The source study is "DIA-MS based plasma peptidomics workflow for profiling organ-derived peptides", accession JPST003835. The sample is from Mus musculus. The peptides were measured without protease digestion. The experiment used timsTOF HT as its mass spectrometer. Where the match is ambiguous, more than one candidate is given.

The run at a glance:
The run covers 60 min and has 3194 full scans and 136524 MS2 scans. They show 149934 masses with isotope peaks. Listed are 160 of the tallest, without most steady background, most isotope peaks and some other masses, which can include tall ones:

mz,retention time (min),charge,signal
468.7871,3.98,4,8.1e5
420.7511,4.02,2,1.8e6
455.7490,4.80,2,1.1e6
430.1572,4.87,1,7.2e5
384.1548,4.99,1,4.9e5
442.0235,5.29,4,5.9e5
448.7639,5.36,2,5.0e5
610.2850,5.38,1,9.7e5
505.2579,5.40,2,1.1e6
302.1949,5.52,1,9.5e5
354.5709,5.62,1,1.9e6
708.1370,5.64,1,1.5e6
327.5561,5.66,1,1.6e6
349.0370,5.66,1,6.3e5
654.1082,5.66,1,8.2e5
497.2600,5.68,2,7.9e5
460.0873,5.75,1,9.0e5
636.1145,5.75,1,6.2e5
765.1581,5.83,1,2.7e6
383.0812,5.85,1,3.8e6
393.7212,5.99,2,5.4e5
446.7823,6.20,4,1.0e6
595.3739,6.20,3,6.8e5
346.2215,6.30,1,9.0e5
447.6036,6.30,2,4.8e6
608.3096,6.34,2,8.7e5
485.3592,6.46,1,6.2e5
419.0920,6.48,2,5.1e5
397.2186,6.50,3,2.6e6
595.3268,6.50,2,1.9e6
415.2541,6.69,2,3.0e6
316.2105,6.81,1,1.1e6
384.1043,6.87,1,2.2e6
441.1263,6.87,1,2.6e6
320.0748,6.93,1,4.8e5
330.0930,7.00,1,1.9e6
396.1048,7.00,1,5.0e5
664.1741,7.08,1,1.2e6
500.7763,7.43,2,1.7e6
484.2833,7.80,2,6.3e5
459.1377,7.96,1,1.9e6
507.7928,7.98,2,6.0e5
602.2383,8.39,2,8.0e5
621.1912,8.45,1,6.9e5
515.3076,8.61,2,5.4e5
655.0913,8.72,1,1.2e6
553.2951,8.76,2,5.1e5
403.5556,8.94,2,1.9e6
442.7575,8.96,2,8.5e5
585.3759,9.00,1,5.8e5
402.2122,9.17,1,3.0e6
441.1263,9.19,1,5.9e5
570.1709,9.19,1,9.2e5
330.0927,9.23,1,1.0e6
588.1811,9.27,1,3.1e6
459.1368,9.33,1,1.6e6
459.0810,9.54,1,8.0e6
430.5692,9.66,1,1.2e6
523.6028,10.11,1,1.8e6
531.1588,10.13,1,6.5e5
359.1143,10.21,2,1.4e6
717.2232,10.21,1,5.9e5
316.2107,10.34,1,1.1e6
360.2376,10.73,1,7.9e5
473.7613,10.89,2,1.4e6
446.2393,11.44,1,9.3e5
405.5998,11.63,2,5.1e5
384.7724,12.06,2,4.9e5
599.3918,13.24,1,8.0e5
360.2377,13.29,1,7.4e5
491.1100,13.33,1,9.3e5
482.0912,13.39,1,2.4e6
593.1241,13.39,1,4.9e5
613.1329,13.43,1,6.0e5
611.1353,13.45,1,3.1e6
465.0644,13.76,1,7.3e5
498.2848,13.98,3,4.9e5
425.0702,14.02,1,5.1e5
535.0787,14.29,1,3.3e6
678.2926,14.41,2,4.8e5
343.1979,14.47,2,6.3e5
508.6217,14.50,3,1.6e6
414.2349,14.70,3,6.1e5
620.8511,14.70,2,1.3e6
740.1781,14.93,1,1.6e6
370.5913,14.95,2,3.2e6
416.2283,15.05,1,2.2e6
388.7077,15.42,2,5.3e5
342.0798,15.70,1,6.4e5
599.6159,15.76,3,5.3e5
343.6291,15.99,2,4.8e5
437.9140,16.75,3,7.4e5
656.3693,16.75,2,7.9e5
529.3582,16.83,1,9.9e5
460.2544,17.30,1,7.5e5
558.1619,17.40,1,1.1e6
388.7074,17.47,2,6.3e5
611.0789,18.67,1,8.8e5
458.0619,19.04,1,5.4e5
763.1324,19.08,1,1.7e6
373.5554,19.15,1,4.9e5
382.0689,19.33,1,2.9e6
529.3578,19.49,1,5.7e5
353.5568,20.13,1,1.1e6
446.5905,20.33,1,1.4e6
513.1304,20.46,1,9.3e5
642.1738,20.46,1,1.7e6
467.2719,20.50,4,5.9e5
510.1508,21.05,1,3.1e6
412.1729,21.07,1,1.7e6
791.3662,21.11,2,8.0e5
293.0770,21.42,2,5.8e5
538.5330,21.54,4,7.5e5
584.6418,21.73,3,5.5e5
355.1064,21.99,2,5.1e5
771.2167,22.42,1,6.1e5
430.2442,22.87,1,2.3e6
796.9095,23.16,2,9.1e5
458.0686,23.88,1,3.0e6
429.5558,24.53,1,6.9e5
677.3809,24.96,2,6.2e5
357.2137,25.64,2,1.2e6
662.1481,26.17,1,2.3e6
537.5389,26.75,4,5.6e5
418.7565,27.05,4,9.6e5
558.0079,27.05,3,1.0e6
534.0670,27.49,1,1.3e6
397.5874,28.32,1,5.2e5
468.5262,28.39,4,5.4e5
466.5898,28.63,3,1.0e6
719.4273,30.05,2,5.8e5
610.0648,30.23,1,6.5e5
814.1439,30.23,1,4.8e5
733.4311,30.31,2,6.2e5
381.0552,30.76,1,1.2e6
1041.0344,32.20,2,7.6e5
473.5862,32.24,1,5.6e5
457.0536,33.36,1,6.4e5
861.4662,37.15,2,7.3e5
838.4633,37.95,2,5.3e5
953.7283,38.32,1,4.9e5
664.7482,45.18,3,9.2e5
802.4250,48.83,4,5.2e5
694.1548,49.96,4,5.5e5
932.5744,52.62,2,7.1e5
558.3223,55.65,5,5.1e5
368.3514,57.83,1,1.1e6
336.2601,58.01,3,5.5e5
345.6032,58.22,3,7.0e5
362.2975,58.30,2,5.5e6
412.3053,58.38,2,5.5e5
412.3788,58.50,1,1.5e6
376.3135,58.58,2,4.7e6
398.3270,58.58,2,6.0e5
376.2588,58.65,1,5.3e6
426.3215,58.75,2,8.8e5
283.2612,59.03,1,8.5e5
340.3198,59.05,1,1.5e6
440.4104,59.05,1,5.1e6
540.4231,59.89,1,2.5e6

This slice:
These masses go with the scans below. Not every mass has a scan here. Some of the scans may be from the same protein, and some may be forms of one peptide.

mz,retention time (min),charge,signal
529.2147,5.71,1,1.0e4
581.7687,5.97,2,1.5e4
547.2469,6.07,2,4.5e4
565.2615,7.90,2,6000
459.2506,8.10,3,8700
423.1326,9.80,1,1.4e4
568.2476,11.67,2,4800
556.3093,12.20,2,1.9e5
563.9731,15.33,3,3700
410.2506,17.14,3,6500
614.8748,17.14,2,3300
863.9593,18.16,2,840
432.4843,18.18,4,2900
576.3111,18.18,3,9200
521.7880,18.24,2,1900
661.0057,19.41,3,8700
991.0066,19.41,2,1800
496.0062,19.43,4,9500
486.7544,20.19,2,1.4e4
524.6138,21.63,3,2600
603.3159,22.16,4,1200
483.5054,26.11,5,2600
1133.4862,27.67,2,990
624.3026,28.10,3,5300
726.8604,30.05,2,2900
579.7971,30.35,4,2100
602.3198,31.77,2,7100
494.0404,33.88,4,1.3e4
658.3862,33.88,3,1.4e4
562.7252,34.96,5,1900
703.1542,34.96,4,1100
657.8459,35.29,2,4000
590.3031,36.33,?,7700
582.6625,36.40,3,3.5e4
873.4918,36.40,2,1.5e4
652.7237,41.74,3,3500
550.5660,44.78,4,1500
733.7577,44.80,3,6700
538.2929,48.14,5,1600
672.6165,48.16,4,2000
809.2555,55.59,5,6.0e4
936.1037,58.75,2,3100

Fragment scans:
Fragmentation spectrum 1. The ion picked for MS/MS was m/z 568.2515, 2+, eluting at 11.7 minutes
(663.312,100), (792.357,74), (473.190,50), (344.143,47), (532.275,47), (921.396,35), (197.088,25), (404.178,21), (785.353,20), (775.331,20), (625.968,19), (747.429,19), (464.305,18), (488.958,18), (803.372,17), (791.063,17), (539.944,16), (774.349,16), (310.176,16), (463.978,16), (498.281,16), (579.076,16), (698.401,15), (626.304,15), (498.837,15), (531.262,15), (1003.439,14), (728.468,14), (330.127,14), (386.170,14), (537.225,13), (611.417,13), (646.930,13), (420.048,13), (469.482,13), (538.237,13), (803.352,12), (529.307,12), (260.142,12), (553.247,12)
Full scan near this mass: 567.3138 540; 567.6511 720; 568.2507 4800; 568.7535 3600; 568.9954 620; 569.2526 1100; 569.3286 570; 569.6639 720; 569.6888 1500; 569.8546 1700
Best match: [+42.0106]-TAEEMKAAEN
Estimated confidence: very high
Source protein: Peptidyl-prolyl cis-trans isomerase FKBP4 (Fkbp4, P30416)
Assigned peaks: 663.312 y6, 792.357 y7, 473.190 b4, 344.143 b3, 532.275 y5, 921.396 y8, 197.088 b2-H2O, 404.178 y4, 785.353 b7-H2O, 775.331 y7-NH3, 774.349 y7-H2O, 1003.439 b9, 330.127 AEE internal, 386.170 y4-H2O, 803.352 b7, 260.142 MK internal

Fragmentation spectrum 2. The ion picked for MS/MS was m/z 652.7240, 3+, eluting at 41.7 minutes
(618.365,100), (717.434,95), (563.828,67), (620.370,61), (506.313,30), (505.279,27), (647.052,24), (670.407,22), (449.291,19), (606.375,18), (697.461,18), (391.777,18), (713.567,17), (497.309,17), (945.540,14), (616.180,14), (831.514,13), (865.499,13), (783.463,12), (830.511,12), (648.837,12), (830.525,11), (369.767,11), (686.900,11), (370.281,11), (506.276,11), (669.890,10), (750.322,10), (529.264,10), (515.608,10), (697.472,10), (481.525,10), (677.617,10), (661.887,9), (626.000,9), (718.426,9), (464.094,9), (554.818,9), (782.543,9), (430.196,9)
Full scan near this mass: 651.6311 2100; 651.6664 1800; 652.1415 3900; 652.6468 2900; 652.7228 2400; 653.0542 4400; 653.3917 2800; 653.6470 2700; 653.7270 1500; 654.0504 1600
Best match: VKKLDILSNDLVINMLK
Estimated confidence: very high
Source protein: Fructose-1,6-bisphosphatase 1 (Fbp1, Q9QXD6)
Assigned peaks: 618.365 y5, 717.434 y6, 563.828 b10++, 620.370 b11++, 506.313 b9++, 505.279 y4, 647.052 p-NH3+++, 449.291 b8++, 697.461 b6, 497.309 b9-H2O++, 945.540 y8, 783.463 b14++, 830.511 y7, 686.900 y12++, 370.281 KKL internal, 554.818 b10-H2O++, 430.196 LSND internal

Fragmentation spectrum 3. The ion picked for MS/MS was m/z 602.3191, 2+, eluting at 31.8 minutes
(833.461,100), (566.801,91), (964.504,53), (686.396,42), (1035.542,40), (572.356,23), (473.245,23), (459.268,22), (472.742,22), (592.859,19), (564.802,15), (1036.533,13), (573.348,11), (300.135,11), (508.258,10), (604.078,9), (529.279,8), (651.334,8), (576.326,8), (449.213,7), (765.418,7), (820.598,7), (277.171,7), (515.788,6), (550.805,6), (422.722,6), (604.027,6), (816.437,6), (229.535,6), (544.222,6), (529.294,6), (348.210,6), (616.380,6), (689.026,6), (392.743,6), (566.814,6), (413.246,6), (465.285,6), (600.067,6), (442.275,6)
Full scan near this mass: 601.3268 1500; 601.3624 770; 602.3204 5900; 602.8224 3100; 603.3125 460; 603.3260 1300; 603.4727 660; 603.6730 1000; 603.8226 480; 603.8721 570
Best match: APAMFNIRNIG
Estimated confidence: very high
Source protein: Small ribosomal subunit protein eS1 (Rps3a, P97351)
Assigned peaks: 833.461 y7, 566.801 y10++, 964.504 y8, 686.396 y6, 1035.542 y9, 572.356 y5, 459.268 y4, 564.802 b10++, 508.258 b9++, 816.437 y7-NH3

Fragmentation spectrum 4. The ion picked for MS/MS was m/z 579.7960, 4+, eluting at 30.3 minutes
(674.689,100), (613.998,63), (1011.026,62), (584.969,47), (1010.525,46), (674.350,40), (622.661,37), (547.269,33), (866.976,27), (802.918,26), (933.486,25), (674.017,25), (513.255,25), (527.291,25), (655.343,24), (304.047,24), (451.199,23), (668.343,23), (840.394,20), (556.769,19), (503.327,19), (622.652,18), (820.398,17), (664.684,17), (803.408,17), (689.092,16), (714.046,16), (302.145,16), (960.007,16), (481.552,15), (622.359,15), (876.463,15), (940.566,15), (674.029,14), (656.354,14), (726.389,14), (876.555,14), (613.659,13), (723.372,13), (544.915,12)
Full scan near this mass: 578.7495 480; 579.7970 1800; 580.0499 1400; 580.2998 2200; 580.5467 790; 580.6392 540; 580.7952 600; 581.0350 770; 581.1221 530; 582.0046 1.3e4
Best match: TGEKGFGYKGSSFHRIIPGFM
Estimated confidence: high
Source protein: Peptidyl-prolyl cis-trans isomerase A (Ppia, P17742)
Assigned peaks: 1011.026 b19++ isotope, 584.969 b16+++, 1010.525 b19++, 674.350 b19+++ isotope, 622.661 b17+++, 547.269 b15+++, 933.486 b17++, 674.017 b19+++, 513.255 b10++, 451.199 y4, 840.394 b8, 556.769 b11++, 820.398 b15++, 302.145 b6-NH3++

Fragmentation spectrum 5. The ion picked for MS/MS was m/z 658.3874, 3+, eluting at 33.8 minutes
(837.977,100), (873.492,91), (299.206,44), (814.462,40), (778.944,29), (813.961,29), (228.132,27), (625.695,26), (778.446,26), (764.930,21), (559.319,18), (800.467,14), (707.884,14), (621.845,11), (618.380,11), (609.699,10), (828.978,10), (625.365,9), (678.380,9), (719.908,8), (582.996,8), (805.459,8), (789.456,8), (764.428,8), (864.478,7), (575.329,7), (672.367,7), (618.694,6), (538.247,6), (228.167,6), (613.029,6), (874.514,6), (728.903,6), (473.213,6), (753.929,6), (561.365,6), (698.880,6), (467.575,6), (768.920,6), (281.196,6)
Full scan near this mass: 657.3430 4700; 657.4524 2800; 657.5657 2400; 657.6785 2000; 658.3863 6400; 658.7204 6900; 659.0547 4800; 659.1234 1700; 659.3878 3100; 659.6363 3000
Best match: VKAPAMFNIRNIGKTLVT
Estimated confidence: high
Source protein: Small ribosomal subunit protein eS1 (Rps3a, P97351)
Assigned peaks: 837.977 y15++, 873.492 y16++, 299.206 b3, 621.845 b11++, 618.380 y6, 828.978 y15-H2O++, 625.365 y17+++, 678.380 b12++, 789.456 y14++, 864.478 y16-H2O++, 228.167 b2, 753.929 y13++, 561.365 y5, 281.196 b3-H2O

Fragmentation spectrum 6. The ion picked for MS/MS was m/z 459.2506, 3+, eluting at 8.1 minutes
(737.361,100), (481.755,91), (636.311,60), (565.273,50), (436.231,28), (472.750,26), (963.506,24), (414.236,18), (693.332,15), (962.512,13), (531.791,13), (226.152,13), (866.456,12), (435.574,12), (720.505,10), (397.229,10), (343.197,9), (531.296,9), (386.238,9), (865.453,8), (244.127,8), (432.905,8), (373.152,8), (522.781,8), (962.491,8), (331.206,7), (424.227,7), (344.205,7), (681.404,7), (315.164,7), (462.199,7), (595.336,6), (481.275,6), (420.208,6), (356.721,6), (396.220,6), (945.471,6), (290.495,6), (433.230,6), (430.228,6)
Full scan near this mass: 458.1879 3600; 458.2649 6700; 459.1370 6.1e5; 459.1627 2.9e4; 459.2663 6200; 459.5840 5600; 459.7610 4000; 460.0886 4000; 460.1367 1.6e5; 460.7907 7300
Best match: ADKVPKTAENFR
Estimated confidence: very high
Source protein: Peptidyl-prolyl cis-trans isomerase A (Ppia, P17742)
Assigned peaks: 737.361 y6, 481.755 y8++, 636.311 y5, 565.273 y4, 436.231 y3, 472.750 y8-H2O++, 414.236 b4, 962.512 y8, 435.574 y11+++, 397.229 b8-H2O++, 343.197 DKV internal, 531.296 y9++, 386.238 a4, 865.453 y7, 244.127 DK internal, 522.781 y9-NH3++, 424.227 y7-H2O++, 315.164 b3, 462.199 AENF internal, 595.336 y10++, 396.220 b4-H2O, 945.471 y8-NH3, 433.230 y7++, 430.228 KTAE internal

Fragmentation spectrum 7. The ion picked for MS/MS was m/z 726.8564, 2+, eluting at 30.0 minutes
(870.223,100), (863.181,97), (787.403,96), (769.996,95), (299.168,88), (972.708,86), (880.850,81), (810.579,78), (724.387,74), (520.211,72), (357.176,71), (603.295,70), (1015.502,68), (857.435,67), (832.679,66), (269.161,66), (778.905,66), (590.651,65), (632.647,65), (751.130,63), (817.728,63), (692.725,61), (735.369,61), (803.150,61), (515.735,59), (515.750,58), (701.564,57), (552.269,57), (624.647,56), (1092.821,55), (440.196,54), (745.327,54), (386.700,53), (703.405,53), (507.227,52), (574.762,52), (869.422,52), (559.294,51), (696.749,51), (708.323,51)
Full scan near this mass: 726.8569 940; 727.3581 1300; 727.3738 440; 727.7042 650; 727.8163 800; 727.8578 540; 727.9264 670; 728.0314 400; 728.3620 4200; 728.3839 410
Best match: KDFDPAINEYLQ
Estimated confidence: high
Source protein: Fructose-1,6-bisphosphatase 1 (Fbp1, Q9QXD6)
Assigned peaks: 787.403 b7, 515.750 b9++, 552.269 y4, 507.227 b9-NH3++

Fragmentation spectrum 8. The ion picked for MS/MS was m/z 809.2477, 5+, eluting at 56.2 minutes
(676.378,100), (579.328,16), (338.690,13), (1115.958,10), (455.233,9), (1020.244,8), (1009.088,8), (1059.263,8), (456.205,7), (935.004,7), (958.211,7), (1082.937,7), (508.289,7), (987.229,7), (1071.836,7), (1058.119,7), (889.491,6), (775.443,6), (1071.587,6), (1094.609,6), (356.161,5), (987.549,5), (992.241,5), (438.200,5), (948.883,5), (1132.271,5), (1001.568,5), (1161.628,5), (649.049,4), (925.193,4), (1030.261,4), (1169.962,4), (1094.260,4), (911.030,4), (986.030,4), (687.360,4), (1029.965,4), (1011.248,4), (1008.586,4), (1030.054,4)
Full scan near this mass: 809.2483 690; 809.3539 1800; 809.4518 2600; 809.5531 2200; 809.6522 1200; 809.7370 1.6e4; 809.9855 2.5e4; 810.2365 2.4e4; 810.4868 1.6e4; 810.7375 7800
Best match: unidentified

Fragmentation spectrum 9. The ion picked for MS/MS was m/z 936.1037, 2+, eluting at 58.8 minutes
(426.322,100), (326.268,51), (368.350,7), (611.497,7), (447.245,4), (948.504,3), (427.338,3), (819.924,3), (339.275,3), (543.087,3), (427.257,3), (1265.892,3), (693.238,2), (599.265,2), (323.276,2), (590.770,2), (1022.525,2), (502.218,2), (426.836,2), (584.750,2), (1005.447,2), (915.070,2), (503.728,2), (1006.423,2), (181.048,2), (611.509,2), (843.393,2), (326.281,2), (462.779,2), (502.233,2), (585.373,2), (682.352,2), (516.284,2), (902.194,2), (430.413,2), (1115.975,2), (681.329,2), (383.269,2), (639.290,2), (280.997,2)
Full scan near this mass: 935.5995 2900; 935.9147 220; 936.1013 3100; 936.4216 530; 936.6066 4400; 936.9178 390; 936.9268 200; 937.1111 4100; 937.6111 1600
Best match: not identified

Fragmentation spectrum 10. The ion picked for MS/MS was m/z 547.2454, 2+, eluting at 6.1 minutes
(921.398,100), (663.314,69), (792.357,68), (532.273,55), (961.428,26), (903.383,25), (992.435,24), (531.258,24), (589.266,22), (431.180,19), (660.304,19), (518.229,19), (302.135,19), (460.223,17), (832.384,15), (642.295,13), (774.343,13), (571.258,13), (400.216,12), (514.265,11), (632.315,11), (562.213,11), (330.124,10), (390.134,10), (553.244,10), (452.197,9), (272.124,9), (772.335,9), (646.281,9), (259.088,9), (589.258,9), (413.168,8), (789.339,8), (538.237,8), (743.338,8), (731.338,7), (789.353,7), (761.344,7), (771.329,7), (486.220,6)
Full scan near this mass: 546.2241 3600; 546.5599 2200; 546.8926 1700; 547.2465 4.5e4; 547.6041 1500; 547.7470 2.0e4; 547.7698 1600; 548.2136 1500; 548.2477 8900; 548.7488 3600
Against scan 1, this peptide measures about 42.01 Da lighter. Shared peaks include scan 1's y5, y6, y7 and y8. Moved by the same mass: that scan's b3 to 302.135, b4 to 431.180, b7 to 761.344, b9 to 961.428.
Best match: TAEEMKAAEN
Estimated confidence: very high
Source protein: Peptidyl-prolyl cis-trans isomerase FKBP4 (Fkbp4, P30416)
Assigned peaks: 921.398 y8, 663.314 y6, 792.357 y7, 532.273 y5, 961.428 b9, 903.383 y8-H2O, 992.435 y9, 431.180 b4, 518.229 EEMK internal, 302.135 b3, 460.223 EMKA internal, 832.384 b8, 774.343 y7-H2O, 400.216 KAAE internal, 514.265 y5-H2O, 562.213 b5, 390.134 EEM internal, 452.197 y8-H2O++, 272.124 AAE internal, 646.281 y6-NH3, 413.168 b4-H2O, 538.237 p-H2O++, 743.338 b7-H2O, 761.344 b7

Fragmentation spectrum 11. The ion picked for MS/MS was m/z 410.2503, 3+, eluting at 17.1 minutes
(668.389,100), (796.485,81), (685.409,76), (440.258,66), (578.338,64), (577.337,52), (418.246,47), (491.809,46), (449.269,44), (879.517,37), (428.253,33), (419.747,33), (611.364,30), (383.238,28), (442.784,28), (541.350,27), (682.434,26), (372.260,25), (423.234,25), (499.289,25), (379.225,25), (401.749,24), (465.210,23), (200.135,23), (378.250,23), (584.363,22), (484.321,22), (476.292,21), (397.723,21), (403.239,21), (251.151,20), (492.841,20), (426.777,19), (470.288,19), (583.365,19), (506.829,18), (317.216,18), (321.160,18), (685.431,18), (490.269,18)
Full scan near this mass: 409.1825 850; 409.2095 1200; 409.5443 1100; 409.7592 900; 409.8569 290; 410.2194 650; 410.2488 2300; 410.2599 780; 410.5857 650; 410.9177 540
Best match: NIRNIGKTLVT
Estimated confidence: high
Source protein: Small ribosomal subunit protein eS1 (Rps3a, P97351)
Assigned peaks: 668.389 b6, 796.485 b7, 440.258 b8-H2O++, 449.269 b8++, 879.517 b8-H2O, 611.364 b5, 583.365 a5

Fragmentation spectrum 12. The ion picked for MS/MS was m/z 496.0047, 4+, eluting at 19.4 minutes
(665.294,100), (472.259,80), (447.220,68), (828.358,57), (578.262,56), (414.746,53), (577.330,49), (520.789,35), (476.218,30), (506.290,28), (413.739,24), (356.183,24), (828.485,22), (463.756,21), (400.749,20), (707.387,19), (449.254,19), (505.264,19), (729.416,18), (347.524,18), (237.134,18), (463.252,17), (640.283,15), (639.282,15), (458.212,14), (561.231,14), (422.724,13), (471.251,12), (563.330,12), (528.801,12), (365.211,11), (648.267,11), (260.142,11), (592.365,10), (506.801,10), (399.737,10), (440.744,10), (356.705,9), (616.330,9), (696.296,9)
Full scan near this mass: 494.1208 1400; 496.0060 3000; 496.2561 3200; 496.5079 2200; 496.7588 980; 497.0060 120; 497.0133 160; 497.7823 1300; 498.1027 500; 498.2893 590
Best match: HVHNKLVDPLYSMKEGN
Estimated confidence: very high
Source protein: Glucosamine-6-phosphate deaminase 2 (Gnpda2, Q9CRC9)
Assigned peaks: 665.294 y6, 472.259 b8++, 447.220 y4, 828.358 y7, 578.262 y5, 414.746 b7++, 577.330 b10++, 520.789 b9++, 476.218 SMKE internal, 356.183 b3-H2O, 828.485 b7, 729.416 b6, 347.524 b9+++, 237.134 b2, 463.252 b8-H2O++, 561.231 y5-NH3, 365.211 b6++, 648.267 y6-NH3, 260.142 MK internal, 616.330 b5

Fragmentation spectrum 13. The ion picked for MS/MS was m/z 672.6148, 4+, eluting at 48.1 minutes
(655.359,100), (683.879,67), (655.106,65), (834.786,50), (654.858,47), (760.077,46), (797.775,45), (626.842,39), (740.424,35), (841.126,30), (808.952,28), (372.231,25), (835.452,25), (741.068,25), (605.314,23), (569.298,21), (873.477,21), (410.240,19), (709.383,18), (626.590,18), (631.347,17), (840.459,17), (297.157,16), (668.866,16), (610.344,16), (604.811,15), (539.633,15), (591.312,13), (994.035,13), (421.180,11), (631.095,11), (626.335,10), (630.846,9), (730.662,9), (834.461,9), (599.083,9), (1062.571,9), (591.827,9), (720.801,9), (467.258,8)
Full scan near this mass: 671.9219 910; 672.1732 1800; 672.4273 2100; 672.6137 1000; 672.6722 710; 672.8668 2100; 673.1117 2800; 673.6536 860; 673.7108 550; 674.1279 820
Best match: APQLGPHELQHIFSFLEARDLLR
Estimated confidence: very high
Source protein: F-box and WD-40 domain protein 17 (Fbxw17, Q8CFE8)
Assigned peaks: 655.359 y22++++ 2nd isotope, 683.879 y11++, 655.106 y22++++ isotope, 654.858 y22++++, 760.077 y19+++, 797.775 y20+++, 740.424 y12++, 808.952 y13++, 372.231 y6++, 741.068 y18+++, 605.314 b11++ isotope, 410.240 b4, 840.459 y21+++, 297.157 b3, 610.344 y10++, 604.811 b11++, 539.633 y13+++, 994.035 y16++, 1062.571 y17++, 467.258 b5

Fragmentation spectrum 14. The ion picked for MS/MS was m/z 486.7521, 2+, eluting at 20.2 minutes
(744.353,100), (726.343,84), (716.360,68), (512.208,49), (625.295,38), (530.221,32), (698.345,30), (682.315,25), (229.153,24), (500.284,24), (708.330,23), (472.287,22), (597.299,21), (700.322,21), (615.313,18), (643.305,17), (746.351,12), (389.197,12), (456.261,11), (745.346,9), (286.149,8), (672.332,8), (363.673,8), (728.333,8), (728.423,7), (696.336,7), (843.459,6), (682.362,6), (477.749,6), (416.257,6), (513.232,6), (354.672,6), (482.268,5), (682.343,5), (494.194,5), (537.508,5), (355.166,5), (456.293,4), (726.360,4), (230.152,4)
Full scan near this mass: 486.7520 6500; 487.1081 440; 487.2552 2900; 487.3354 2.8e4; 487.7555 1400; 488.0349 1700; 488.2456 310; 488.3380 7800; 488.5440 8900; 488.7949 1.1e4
Best match: EDERLTPL
Estimated confidence: high
Source protein: Collectrin (Cltrn, Q9ESG4)
Assigned peaks: 744.353 b6, 726.343 b6-H2O, 716.360 a6, 512.208 b4-H2O, 625.295 b5-H2O, 530.221 b4, 229.153 y2, 500.284 ERLT internal, 615.313 a5, 643.305 b5, 286.149 ER internal, 363.673 b6-H2O++, 728.423 y6, 843.459 y7, 477.749 p-H2O++

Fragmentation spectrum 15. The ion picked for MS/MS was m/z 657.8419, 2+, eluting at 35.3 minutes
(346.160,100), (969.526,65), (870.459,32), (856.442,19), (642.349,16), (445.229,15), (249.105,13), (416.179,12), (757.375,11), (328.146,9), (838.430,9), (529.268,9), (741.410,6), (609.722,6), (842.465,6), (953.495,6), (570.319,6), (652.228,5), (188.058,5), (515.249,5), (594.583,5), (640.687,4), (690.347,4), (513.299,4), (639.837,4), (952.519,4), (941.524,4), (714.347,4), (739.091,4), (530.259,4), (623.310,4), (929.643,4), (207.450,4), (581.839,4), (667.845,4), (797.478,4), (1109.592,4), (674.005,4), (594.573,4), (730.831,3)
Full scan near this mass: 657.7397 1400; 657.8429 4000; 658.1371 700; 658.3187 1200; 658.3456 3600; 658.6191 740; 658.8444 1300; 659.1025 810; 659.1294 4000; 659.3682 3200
Best match: GDKDILDIVPTE
Estimated confidence: very high
Source protein: Fructose-1,6-bisphosphatase 1 (Fbp1, Q9QXD6)
Assigned peaks: 346.160 y3, 969.526 b9, 870.459 b8, 642.349 b6, 445.229 y4, 249.105 y2, 416.179 b4, 757.375 b7, 529.268 b5, 842.465 a8

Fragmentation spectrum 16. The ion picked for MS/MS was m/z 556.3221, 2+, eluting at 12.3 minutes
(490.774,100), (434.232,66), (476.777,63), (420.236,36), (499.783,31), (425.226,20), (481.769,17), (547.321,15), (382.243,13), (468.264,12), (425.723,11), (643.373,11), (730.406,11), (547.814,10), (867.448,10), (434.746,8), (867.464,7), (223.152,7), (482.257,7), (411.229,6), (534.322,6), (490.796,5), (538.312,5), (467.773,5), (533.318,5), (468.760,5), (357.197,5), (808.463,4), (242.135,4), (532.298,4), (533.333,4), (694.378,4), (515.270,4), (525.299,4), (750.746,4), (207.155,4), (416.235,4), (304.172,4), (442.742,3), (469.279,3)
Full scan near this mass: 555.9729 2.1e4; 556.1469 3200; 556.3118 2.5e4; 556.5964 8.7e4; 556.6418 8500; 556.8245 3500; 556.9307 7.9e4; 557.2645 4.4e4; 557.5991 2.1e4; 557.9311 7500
Best match: RFPNKSHLI
Estimated confidence: very high
Source protein: Small ribosomal subunit protein mS37 (Chchd1, Q9CQA6)
Assigned peaks: 490.774 b8++, 434.232 b7++, 425.226 b7-H2O++, 481.769 b8-H2O++, 547.321 p-H2O++, 382.243 y3, 425.723 b7-NH3++, 643.373 b5, 730.406 b6, 547.814 p-NH3++, 867.464 b7, 482.257 b8-NH3++, 808.463 y7, 694.378 y6-NH3, 515.270 b4, 304.172 b2, 469.279 y4

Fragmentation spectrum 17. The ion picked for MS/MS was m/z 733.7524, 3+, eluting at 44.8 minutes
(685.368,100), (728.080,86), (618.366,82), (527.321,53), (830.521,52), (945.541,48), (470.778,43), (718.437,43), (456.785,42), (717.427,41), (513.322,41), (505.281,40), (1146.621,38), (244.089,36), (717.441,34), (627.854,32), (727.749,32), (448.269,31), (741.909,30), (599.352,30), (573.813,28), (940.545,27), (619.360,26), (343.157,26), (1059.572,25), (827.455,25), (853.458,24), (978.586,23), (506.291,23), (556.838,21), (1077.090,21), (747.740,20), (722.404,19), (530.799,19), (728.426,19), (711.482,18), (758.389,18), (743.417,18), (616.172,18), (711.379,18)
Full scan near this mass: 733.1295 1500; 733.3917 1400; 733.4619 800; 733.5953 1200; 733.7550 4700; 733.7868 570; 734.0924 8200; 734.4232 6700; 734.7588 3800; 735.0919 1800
Compared with scan 2, this peptide measures about 243.09 Da heavier. Recurring here: scan 2's y4, y5, y6, y7 and y8. Shifted by that mass, divided by the ion's charge: scan 2's b6 to 940.545 (b8 here), b9++ to 627.854 (b11++ here), b10++ to 685.368 (b12++ here), b11++ to 741.909 (b13++ here).
Best match: DQVKKLDILSNDLVINMLK
Estimated confidence: very high
Source protein: Fructose-1,6-bisphosphatase 1 (Fbp1, Q9QXD6)
Assigned peaks: 685.368 b12++, 728.080 p-NH3+++, 618.366 y5, 527.321 b9++, 830.521 y7, 945.541 y8, 470.778 b8++, 717.427 y6, 505.281 y4, 1146.621 y10, 244.089 b2, 627.854 b11++, 727.749 p-H2O+++, 741.909 b13++, 599.352 b5, 573.813 y10++, 940.545 b8, 343.157 b3, 1059.572 y9, 827.455 b7, 978.586 y17++

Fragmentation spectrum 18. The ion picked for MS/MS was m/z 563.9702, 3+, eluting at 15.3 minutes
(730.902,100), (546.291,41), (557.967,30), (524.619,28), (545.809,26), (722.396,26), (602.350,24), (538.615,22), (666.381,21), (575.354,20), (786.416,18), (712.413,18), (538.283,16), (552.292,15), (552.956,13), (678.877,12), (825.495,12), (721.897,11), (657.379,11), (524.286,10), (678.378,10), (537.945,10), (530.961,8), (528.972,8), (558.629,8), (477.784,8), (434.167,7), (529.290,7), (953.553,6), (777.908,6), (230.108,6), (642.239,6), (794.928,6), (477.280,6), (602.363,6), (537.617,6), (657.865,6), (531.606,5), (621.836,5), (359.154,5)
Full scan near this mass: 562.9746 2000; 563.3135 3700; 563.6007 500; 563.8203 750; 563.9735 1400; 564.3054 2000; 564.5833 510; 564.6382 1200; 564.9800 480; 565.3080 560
Best match: TQEQLHQLHSRLIS
Estimated confidence: very high
Source protein: Dynactin subunit 1 (Dctn1, O08788)
Assigned peaks: 730.902 y12++, 557.967 p-H2O+++, 545.809 y9++, 722.396 y12-NH3++, 602.350 y10++, 666.381 y11++, 575.354 y5, 786.416 y13-NH3++, 712.413 y6, 825.495 y7, 721.897 y12-H2O++, 657.379 y11-H2O++, 953.553 y8, 794.928 y13++, 477.280 y8++, 657.865 y11-NH3++, 359.154 b3

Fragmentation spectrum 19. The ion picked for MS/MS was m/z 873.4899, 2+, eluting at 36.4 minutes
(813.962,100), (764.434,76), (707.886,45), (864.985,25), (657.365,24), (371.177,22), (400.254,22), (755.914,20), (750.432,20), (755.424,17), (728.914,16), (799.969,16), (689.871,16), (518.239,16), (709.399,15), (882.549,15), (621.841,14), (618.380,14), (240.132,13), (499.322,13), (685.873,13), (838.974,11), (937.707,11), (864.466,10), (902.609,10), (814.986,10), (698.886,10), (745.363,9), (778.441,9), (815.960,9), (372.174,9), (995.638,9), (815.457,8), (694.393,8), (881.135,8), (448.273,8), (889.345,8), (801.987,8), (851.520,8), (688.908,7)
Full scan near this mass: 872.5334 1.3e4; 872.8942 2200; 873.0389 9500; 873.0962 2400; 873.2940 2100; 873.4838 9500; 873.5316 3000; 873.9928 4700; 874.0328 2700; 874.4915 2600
Best match: APAMFNIRNIGKTLVT
Estimated confidence: very high
Source protein: Small ribosomal subunit protein eS1 (Rps3a, P97351)
Assigned peaks: 813.962 b15++, 764.434 b14++, 707.886 b13++, 864.985 p-NH3++, 657.365 b12++, 371.177 b4, 400.254 IGKT internal, 755.914 b14-NH3++, 755.424 b14-H2O++, 518.239 b5, 618.380 y6, 240.132 b3, 698.886 b13-H2O++, 745.363 b7

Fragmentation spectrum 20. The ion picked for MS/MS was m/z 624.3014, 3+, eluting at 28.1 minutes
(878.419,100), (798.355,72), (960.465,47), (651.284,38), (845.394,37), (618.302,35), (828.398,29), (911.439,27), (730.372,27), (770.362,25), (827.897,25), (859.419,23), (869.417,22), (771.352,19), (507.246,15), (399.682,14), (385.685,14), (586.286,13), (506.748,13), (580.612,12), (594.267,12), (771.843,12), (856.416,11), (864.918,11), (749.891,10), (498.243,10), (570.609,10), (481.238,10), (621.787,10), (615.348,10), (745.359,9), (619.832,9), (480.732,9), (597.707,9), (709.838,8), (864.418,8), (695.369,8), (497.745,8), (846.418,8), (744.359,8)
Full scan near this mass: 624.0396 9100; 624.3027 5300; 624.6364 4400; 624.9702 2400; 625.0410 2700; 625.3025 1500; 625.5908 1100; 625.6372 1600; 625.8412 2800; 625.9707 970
Best match: GGHINDGFLTEDERLTP
Estimated confidence: very high
Source protein: Collectrin (Cltrn, Q9ESG4)
Assigned peaks: 878.419 b16++, 798.355 b8, 960.465 y8, 651.284 b7, 618.302 p-H2O+++, 828.398 b15++ isotope, 911.439 b9, 730.372 y6, 770.362 a8, 827.897 b15++, 859.419 y7, 869.417 b16-H2O++, 771.352 b14++, 507.246 b10++ isotope, 399.682 b8++, 586.286 y15+++, 506.748 b10++, 594.267 b6, 498.243 b10-H2O++ isotope, 481.238 y8++ isotope, 615.348 y5, 480.732 y8++, 497.745 b10-H2O++

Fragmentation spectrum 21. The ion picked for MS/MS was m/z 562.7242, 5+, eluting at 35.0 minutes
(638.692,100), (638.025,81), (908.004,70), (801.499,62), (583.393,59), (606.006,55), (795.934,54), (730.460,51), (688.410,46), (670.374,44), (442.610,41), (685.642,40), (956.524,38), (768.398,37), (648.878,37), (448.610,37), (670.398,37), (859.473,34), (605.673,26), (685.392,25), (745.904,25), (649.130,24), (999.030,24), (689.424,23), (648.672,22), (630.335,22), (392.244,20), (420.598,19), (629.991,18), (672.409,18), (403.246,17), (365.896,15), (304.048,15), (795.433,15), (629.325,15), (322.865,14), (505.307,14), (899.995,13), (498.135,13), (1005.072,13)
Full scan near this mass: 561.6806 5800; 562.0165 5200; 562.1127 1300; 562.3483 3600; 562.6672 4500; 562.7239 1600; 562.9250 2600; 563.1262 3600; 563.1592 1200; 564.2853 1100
Best match: AFVRLTLPPPKVVDRWNEKRALFG
Estimated confidence: high
Source protein: Large ribosomal subunit protein mL51 (Mrpl51, Q9CPY1)
Assigned peaks: 638.025 y16+++, 908.004 y15++, 801.499 b7, 606.006 y15+++ isotope, 688.410 b6, 670.374 y17+++, 956.524 y16++, 670.398 b6-H2O, 859.473 y14++, 605.673 y15+++, 745.904 y12++, 630.335 y10-NH3++, 392.244 b7-H2O++, 403.246 FVR internal, 795.433 y13++

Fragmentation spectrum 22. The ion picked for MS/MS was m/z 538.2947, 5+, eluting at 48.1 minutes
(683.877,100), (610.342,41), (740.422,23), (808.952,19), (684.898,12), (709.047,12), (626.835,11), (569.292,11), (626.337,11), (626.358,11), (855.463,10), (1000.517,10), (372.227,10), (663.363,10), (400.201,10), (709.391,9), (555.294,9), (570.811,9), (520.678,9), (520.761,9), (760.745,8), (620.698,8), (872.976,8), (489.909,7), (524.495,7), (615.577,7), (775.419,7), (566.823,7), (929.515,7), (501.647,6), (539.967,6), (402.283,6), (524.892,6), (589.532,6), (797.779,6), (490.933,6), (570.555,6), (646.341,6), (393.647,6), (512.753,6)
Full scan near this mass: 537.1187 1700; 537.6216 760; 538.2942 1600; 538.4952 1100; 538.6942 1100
Same neutral mass as scan 13, at another charge and at about the same time. Recurring here: scan 13's y6++, y10++, y11++, y12++, y13++ and y20+++.
Best match: APQLGPHELQHIFSFLEARDLLR
Estimated confidence: high
Source protein: F-box and WD-40 domain protein 17 (Fbxw17, Q8CFE8)
Assigned peaks: 683.877 y11++, 610.342 y10++, 740.422 y12++, 808.952 y13++, 855.463 y7-NH3, 372.227 y6++, 872.976 y14++, 566.823 y9++, 929.515 y15++, 797.779 y20+++

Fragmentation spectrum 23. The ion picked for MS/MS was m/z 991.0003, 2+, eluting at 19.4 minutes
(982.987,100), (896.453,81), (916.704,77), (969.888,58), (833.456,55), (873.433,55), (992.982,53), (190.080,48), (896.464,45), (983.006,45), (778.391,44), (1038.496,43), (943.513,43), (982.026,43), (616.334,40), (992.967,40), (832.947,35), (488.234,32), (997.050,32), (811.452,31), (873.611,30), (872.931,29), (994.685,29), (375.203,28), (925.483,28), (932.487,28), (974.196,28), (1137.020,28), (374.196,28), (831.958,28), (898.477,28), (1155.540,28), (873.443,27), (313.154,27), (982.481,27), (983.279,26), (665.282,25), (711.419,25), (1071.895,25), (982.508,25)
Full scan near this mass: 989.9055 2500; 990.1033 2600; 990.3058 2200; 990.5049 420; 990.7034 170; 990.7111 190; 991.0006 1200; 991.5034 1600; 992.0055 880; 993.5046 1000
Best match: HVHNKLVDPLYSMKEGN
Estimated confidence: very high
Source protein: Glucosamine-6-phosphate deaminase 2 (Gnpda2, Q9CRC9)
Assigned peaks: 873.433 y15++ isotope, 190.080 y2, 896.464 b15++, 1038.496 y9, 943.513 b8, 616.334 b5, 488.234 b4, 811.452 b7-NH3, 872.931 y15++, 925.483 b8-H2O, 374.196 b3, 831.958 b14++, 982.481 p-NH3++, 665.282 y6

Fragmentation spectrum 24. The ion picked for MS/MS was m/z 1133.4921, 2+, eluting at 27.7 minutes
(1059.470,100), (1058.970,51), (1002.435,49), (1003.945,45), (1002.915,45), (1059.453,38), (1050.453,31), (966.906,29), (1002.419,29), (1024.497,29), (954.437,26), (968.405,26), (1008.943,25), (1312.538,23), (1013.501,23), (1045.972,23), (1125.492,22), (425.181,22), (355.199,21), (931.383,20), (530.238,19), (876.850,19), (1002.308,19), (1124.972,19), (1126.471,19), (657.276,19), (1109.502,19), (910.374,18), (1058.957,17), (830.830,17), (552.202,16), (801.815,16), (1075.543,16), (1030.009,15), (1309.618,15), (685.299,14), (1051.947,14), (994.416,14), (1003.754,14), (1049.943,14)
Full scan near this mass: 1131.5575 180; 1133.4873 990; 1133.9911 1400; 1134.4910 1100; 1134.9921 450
Best match: SMGHSEAETPVDAYSNGQAALM
Estimated confidence: high
Source protein: Sodium/myo-inositol cotransporter (Slc5a3, Q9JKZ2)
Assigned peaks: 1059.470 b21++ isotope, 1058.970 b21++, 1002.915 b20++ isotope, 1050.453 b21-NH3++, 966.906 b19++, 1002.419 b20++, 954.437 y9, 1312.538 b13, 931.383 b18++, 1124.972 p-NH3++, 1126.471 b11, 1049.943 b21-H2O++

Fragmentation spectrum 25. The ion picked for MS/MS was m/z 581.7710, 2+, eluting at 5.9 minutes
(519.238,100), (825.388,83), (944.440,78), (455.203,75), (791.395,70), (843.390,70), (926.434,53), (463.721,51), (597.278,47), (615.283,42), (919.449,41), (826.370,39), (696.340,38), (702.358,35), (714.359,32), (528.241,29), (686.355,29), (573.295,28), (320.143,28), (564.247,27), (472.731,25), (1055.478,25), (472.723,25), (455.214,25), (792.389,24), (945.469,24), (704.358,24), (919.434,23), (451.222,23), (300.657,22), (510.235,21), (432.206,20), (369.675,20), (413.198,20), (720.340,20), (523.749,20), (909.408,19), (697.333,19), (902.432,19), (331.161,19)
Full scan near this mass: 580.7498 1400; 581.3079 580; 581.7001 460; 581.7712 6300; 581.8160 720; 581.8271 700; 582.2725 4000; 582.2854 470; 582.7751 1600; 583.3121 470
Best match: ENQSRVETEA
Estimated confidence: very high
Source protein: Peptidyl-prolyl cis-trans isomerase FKBP4 (Fkbp4, P30416)
Assigned peaks: 825.388 b7-H2O, 944.440 b8, 791.395 y7, 843.390 b7, 926.434 b8-H2O, 463.721 b8-H2O++, 597.278 b5-H2O, 615.283 b5, 919.449 y8, 826.370 b7-NH3, 696.340 b6-H2O, 714.359 b6, 528.241 b9-H2O++, 686.355 y6-H2O, 320.143 y3, 1055.478 b9-H2O, 472.723 b8++, 704.358 y6, 451.222 y8-H2O++, 413.198 b7-H2O++, 697.333 b6-NH3, 902.432 y8-NH3

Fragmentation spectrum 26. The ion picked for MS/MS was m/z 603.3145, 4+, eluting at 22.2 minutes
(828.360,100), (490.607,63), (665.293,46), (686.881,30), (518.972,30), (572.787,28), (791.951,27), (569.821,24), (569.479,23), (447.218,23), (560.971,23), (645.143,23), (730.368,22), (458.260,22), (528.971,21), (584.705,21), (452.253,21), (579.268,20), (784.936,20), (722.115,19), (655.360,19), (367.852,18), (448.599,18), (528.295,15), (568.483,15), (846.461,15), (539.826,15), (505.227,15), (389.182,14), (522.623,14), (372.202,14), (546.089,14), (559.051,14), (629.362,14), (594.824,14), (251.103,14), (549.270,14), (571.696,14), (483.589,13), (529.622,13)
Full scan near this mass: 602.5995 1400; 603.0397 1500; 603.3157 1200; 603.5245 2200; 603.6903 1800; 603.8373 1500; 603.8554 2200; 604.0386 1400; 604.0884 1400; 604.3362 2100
Against scan 12, this peptide measures about 429.24 Da heavier. The peaks in common include that scan's y4, y6 and y7. Moved by the same mass, divided by the ion's charge: that scan's b7++ to 629.362 (b11++ here), b8++ to 686.881 (b12++ here), b9+++ to 490.607 (b13+++ here), b10++ to 791.951 (b14++ here).
Best match: KGLMHVHNKLVDPLYSMKEGN
Estimated confidence: high
Source protein: Glucosamine-6-phosphate deaminase 2 (Gnpda2, Q9CRC9)
Assigned peaks: 828.360 y7, 490.607 b13+++, 665.293 y6, 686.881 b12++, 791.951 b14++, 447.218 y4, 458.260 b12+++, 528.295 b14+++, 629.362 b11++

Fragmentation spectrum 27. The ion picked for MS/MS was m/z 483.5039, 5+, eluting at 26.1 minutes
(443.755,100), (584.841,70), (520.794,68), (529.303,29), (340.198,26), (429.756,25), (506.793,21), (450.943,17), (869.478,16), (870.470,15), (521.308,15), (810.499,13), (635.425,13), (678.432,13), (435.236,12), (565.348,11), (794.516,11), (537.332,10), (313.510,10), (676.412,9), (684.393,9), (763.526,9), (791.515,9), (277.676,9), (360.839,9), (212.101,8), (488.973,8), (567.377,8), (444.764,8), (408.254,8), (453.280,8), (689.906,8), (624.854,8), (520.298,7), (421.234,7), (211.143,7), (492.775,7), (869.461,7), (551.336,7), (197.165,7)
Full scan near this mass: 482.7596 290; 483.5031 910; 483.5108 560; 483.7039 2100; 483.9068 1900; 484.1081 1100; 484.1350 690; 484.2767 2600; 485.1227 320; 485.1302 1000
Best match: GRLARFANPGKPILKPNKPLIL
Estimated confidence: high
Source protein: Small ribosomal subunit protein mS37 (Chchd1, Q9CQA6)
Assigned peaks: 443.755 b8++, 584.841 b11++, 520.794 b10++, 340.198 KPN internal, 869.478 b8-NH3, 810.499 b15++, 794.516 y7, 537.332 b5-NH3, 684.393 b6-NH3, 453.280 LKPN internal, 689.906 b13++, 624.854 b12-NH3++, 211.143 PI internal

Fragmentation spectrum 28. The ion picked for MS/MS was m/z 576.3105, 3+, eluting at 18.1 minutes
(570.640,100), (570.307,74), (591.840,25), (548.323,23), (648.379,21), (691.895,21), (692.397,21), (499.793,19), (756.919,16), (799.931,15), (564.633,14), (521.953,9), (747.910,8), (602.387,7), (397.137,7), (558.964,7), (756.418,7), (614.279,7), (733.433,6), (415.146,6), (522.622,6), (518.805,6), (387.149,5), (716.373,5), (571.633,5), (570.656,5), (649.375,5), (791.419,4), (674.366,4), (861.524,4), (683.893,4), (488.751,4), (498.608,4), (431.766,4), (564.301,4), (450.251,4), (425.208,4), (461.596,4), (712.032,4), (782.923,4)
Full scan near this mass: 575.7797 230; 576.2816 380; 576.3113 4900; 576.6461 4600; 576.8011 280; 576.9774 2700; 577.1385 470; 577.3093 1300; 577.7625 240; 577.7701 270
Best match: QSESLSPHKMTKLLQ
Estimated confidence: very high
Source protein: Small ribosomal subunit protein mS37 (Chchd1, Q9CQA6)
Assigned peaks: 570.640 p-NH3+++, 570.307 p-H2O+++, 591.840 y10++, 548.323 y9++, 648.379 y11++, 691.895 y12++, 692.397 y12++ isotope, 499.793 y8++, 799.931 y14++, 747.910 y13-NH3++, 602.387 y5, 756.418 y13++, 614.279 b6-H2O, 733.433 y6, 415.146 b4-NH3, 791.419 y14-NH3++, 861.524 y7, 488.751 b9-H2O++, 461.596 y12+++

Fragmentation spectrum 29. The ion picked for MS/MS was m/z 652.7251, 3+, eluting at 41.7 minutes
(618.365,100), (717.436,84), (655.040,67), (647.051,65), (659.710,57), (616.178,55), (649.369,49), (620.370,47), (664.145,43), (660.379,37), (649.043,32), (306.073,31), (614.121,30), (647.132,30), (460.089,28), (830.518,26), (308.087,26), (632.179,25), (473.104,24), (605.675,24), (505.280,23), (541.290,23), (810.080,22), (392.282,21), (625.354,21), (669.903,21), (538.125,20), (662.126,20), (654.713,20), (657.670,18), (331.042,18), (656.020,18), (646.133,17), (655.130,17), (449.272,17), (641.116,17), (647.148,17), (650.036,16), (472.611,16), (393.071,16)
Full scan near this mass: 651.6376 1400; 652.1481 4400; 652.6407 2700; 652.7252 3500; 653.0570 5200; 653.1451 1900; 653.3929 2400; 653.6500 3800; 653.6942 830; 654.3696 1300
The same precursor as scan 2 and at about the same time. Recurring here: scan 2's b11++, y4, y5, y6 and y7.
Best match: VKKLDILSNDLVINMLK
Estimated confidence: high
Source protein: Fructose-1,6-bisphosphatase 1 (Fbp1, Q9QXD6)
Assigned peaks: 618.365 y5, 717.436 y6, 647.051 p-NH3+++, 620.370 b11++, 830.518 y7, 505.280 y4, 669.903 b12++

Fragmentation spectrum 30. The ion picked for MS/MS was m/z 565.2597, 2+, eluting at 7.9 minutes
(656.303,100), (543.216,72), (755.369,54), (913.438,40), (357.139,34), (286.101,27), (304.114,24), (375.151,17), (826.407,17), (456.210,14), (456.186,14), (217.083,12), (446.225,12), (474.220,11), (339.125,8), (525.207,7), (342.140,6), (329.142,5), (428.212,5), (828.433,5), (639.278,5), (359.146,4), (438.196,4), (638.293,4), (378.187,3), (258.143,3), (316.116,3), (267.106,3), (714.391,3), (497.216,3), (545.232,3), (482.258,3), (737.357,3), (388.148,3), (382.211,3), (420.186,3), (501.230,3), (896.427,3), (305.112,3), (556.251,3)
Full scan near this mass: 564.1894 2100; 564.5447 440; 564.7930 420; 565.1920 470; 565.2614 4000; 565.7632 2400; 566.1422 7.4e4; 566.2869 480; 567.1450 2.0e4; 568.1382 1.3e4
Best match: SESAVISNGEH
Estimated confidence: very high
Source protein: Hydroxymethylglutaryl-CoA synthase, cytoplasmic (Hmgcs1, Q8JZK9)
Assigned peaks: 656.303 y6, 543.216 y5, 755.369 y7, 913.438 y9, 357.139 b4-H2O, 286.101 b3-H2O, 304.114 b3, 375.151 b4, 826.407 y8, 456.210 b5-H2O, 456.186 y4, 217.083 b2, 446.225 a5, 474.220 b5, 525.207 y5-H2O, 342.140 y3, 639.278 y6-NH3, 638.293 y6-H2O, 378.187 y7++, 258.143 SAV internal, 267.106 y2-H2O, 737.357 y7-H2O, 388.148 SNGE internal, 556.251 p-H2O++

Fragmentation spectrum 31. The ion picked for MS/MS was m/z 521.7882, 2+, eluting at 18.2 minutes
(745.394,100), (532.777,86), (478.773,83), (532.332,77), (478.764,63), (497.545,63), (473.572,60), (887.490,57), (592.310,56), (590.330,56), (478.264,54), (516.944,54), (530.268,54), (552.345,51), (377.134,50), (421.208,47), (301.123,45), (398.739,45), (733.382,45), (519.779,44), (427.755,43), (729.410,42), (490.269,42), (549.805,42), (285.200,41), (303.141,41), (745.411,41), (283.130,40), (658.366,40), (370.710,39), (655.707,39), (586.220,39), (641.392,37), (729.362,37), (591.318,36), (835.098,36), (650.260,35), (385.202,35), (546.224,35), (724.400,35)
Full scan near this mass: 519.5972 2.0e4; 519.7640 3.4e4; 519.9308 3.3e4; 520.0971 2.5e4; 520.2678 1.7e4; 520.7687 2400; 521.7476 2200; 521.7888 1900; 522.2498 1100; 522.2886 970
Best match: SPLSKNLFH
Estimated confidence: very high
Source protein: Carboxylesterase 1F (Ces1f, Q91WU0)
Assigned peaks: 745.394 y6, 478.764 y8++ isotope, 887.490 b8, 478.264 y8++, 530.268 y4, 303.141 y2, 658.366 y5, 370.710 b7++, 385.202 b4

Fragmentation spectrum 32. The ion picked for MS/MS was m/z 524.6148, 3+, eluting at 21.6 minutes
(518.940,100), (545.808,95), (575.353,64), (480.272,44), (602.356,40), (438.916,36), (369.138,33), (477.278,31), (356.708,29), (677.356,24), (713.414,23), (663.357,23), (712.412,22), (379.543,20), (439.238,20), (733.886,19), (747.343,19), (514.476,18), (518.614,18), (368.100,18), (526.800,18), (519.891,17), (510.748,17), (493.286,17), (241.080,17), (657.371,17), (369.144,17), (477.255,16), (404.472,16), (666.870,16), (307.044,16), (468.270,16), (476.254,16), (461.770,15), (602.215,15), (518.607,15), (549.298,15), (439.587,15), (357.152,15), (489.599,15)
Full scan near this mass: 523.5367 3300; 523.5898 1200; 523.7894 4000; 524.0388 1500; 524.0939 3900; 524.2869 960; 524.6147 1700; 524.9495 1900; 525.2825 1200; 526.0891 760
Against scan 18, the neutral mass is about 118.07 Da lighter. Recurring here: scan 18's y5, y6, y8++, y9++ and y10++.
Best match: [-17.0265]-QEQLHQLHSRLIS
Estimated confidence: very high
Source protein: Dynactin subunit 1 (Dctn1, O08788)
Assigned peaks: 518.940 p-NH3+++, 545.808 y9++, 575.353 y5, 602.356 y10++, 369.138 b3, 477.278 y8++, 356.708 y6++, 677.356 b11++, 712.412 y6, 733.886 b12++, 747.343 b6, 518.614 p-H2O+++, 241.080 b2, 657.371 y11-H2O++, 468.270 y8-H2O++

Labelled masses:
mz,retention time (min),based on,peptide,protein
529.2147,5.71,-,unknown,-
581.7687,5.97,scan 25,ENQSRVETEA,Fkbp4
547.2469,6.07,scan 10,TAEEMKAAEN,Fkbp4
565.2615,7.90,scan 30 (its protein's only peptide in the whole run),SESAVISNGEH,Hmgcs1 (rests on one peptide)
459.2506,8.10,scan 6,ADKVPKTAENFR,Ppia
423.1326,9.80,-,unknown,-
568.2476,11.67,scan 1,[+42.0106]-TAEEMKAAEN,Fkbp4
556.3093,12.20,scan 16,RFPNKSHLI,Chchd1
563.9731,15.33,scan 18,TQEQLHQLHSRLIS,Dctn1
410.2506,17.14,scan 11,NIRNIGKTLVT,Rps3a
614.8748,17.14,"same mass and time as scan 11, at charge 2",NIRNIGKTLVT,Rps3a
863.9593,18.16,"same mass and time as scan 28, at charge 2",QSESLSPHKMTKLLQ,Chchd1
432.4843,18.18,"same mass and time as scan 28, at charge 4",QSESLSPHKMTKLLQ,Chchd1
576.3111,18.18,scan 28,QSESLSPHKMTKLLQ,Chchd1
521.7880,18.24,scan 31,SPLSKNLFH,Ces1f
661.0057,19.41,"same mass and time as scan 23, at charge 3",HVHNKLVDPLYSMKEGN,Gnpda2
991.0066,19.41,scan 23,HVHNKLVDPLYSMKEGN,Gnpda2
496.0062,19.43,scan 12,HVHNKLVDPLYSMKEGN,Gnpda2
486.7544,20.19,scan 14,EDERLTPL,Cltrn
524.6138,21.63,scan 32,[-17.0265]-QEQLHQLHSRLIS,Dctn1
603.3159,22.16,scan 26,KGLMHVHNKLVDPLYSMKEGN,Gnpda2
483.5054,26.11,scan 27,GRLARFANPGKPILKPNKPLIL,Chchd1
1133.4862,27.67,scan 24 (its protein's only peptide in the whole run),SMGHSEAETPVDAYSNGQAALM,Slc5a3 (rests on one peptide)
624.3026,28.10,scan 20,GGHINDGFLTEDERLTP,Cltrn
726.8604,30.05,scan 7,KDFDPAINEYLQ,Fbp1
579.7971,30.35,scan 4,TGEKGFGYKGSSFHRIIPGFM,Ppia
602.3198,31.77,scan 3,APAMFNIRNIG,Rps3a
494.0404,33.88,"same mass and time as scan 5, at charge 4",VKAPAMFNIRNIGKTLVT,Rps3a
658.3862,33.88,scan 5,VKAPAMFNIRNIGKTLVT,Rps3a
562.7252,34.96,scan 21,AFVRLTLPPPKVVDRWNEKRALFG,Mrpl51
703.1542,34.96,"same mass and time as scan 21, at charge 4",AFVRLTLPPPKVVDRWNEKRALFG,Mrpl51
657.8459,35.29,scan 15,GDKDILDIVPTE,Fbp1
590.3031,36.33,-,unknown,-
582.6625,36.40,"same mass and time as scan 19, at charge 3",APAMFNIRNIGKTLVT,Rps3a
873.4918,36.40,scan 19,APAMFNIRNIGKTLVT,Rps3a
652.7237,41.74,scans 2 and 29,VKKLDILSNDLVINMLK,Fbp1
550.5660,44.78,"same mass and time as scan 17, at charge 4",DQVKKLDILSNDLVINMLK,Fbp1
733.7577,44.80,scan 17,DQVKKLDILSNDLVINMLK,Fbp1
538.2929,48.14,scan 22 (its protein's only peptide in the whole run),APQLGPHELQHIFSFLEARDLLR,Fbxw17 (rests on one peptide)
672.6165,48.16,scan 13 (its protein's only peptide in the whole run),APQLGPHELQHIFSFLEARDLLR,Fbxw17 (rests on one peptide)
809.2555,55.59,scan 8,unknown,-
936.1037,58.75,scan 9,unknown,-

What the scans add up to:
- Scans 1, 10 and 25: 2 peptides of Peptidyl-prolyl cis-trans isomerase FKBP4 (Fkbp4, P30416). These scans cover residues 2-11 and 449-458 of its 458 residues.
- Scans 2, 7, 15, 17 and 29: 4 peptides of Fructose-1,6-bisphosphatase 1 (Fbp1, Q9QXD6). These scans cover residues 69-87, 218-229 and 299-310 of its 338 residues.
- Scans 3, 5, 11 and 19: 4 peptides of Small ribosomal subunit protein eS1 (Rps3a, P97351). These scans cover residues 33-50 of its 264 residues.
- Scans 4 and 6: 2 peptides of Peptidyl-prolyl cis-trans isomerase A (Ppia, P17742). These scans cover residues 26-37 and 41-61 of its 164 residues.
- Scans 12, 23 and 26: 2 peptides of Glucosamine-6-phosphate deaminase 2 (Gnpda2, Q9CRC9). These scans cover residues 256-276 of its 276 residues.
- Scans 14 and 20: 2 peptides of Collectrin (Cltrn, Q9ESG4). These scans cover residues 205-222 of its 222 residues.
- Scans 16, 27 and 28: 3 peptides of Small ribosomal subunit protein mS37 (Chchd1, Q9CQA6). These scans cover residues 8-29 and 95-118 of its 118 residues.
- Scans 18 and 32: 2 peptides of Dynactin subunit 1 (Dctn1, O08788). These scans cover residues 1268-1281 of its 1281 residues.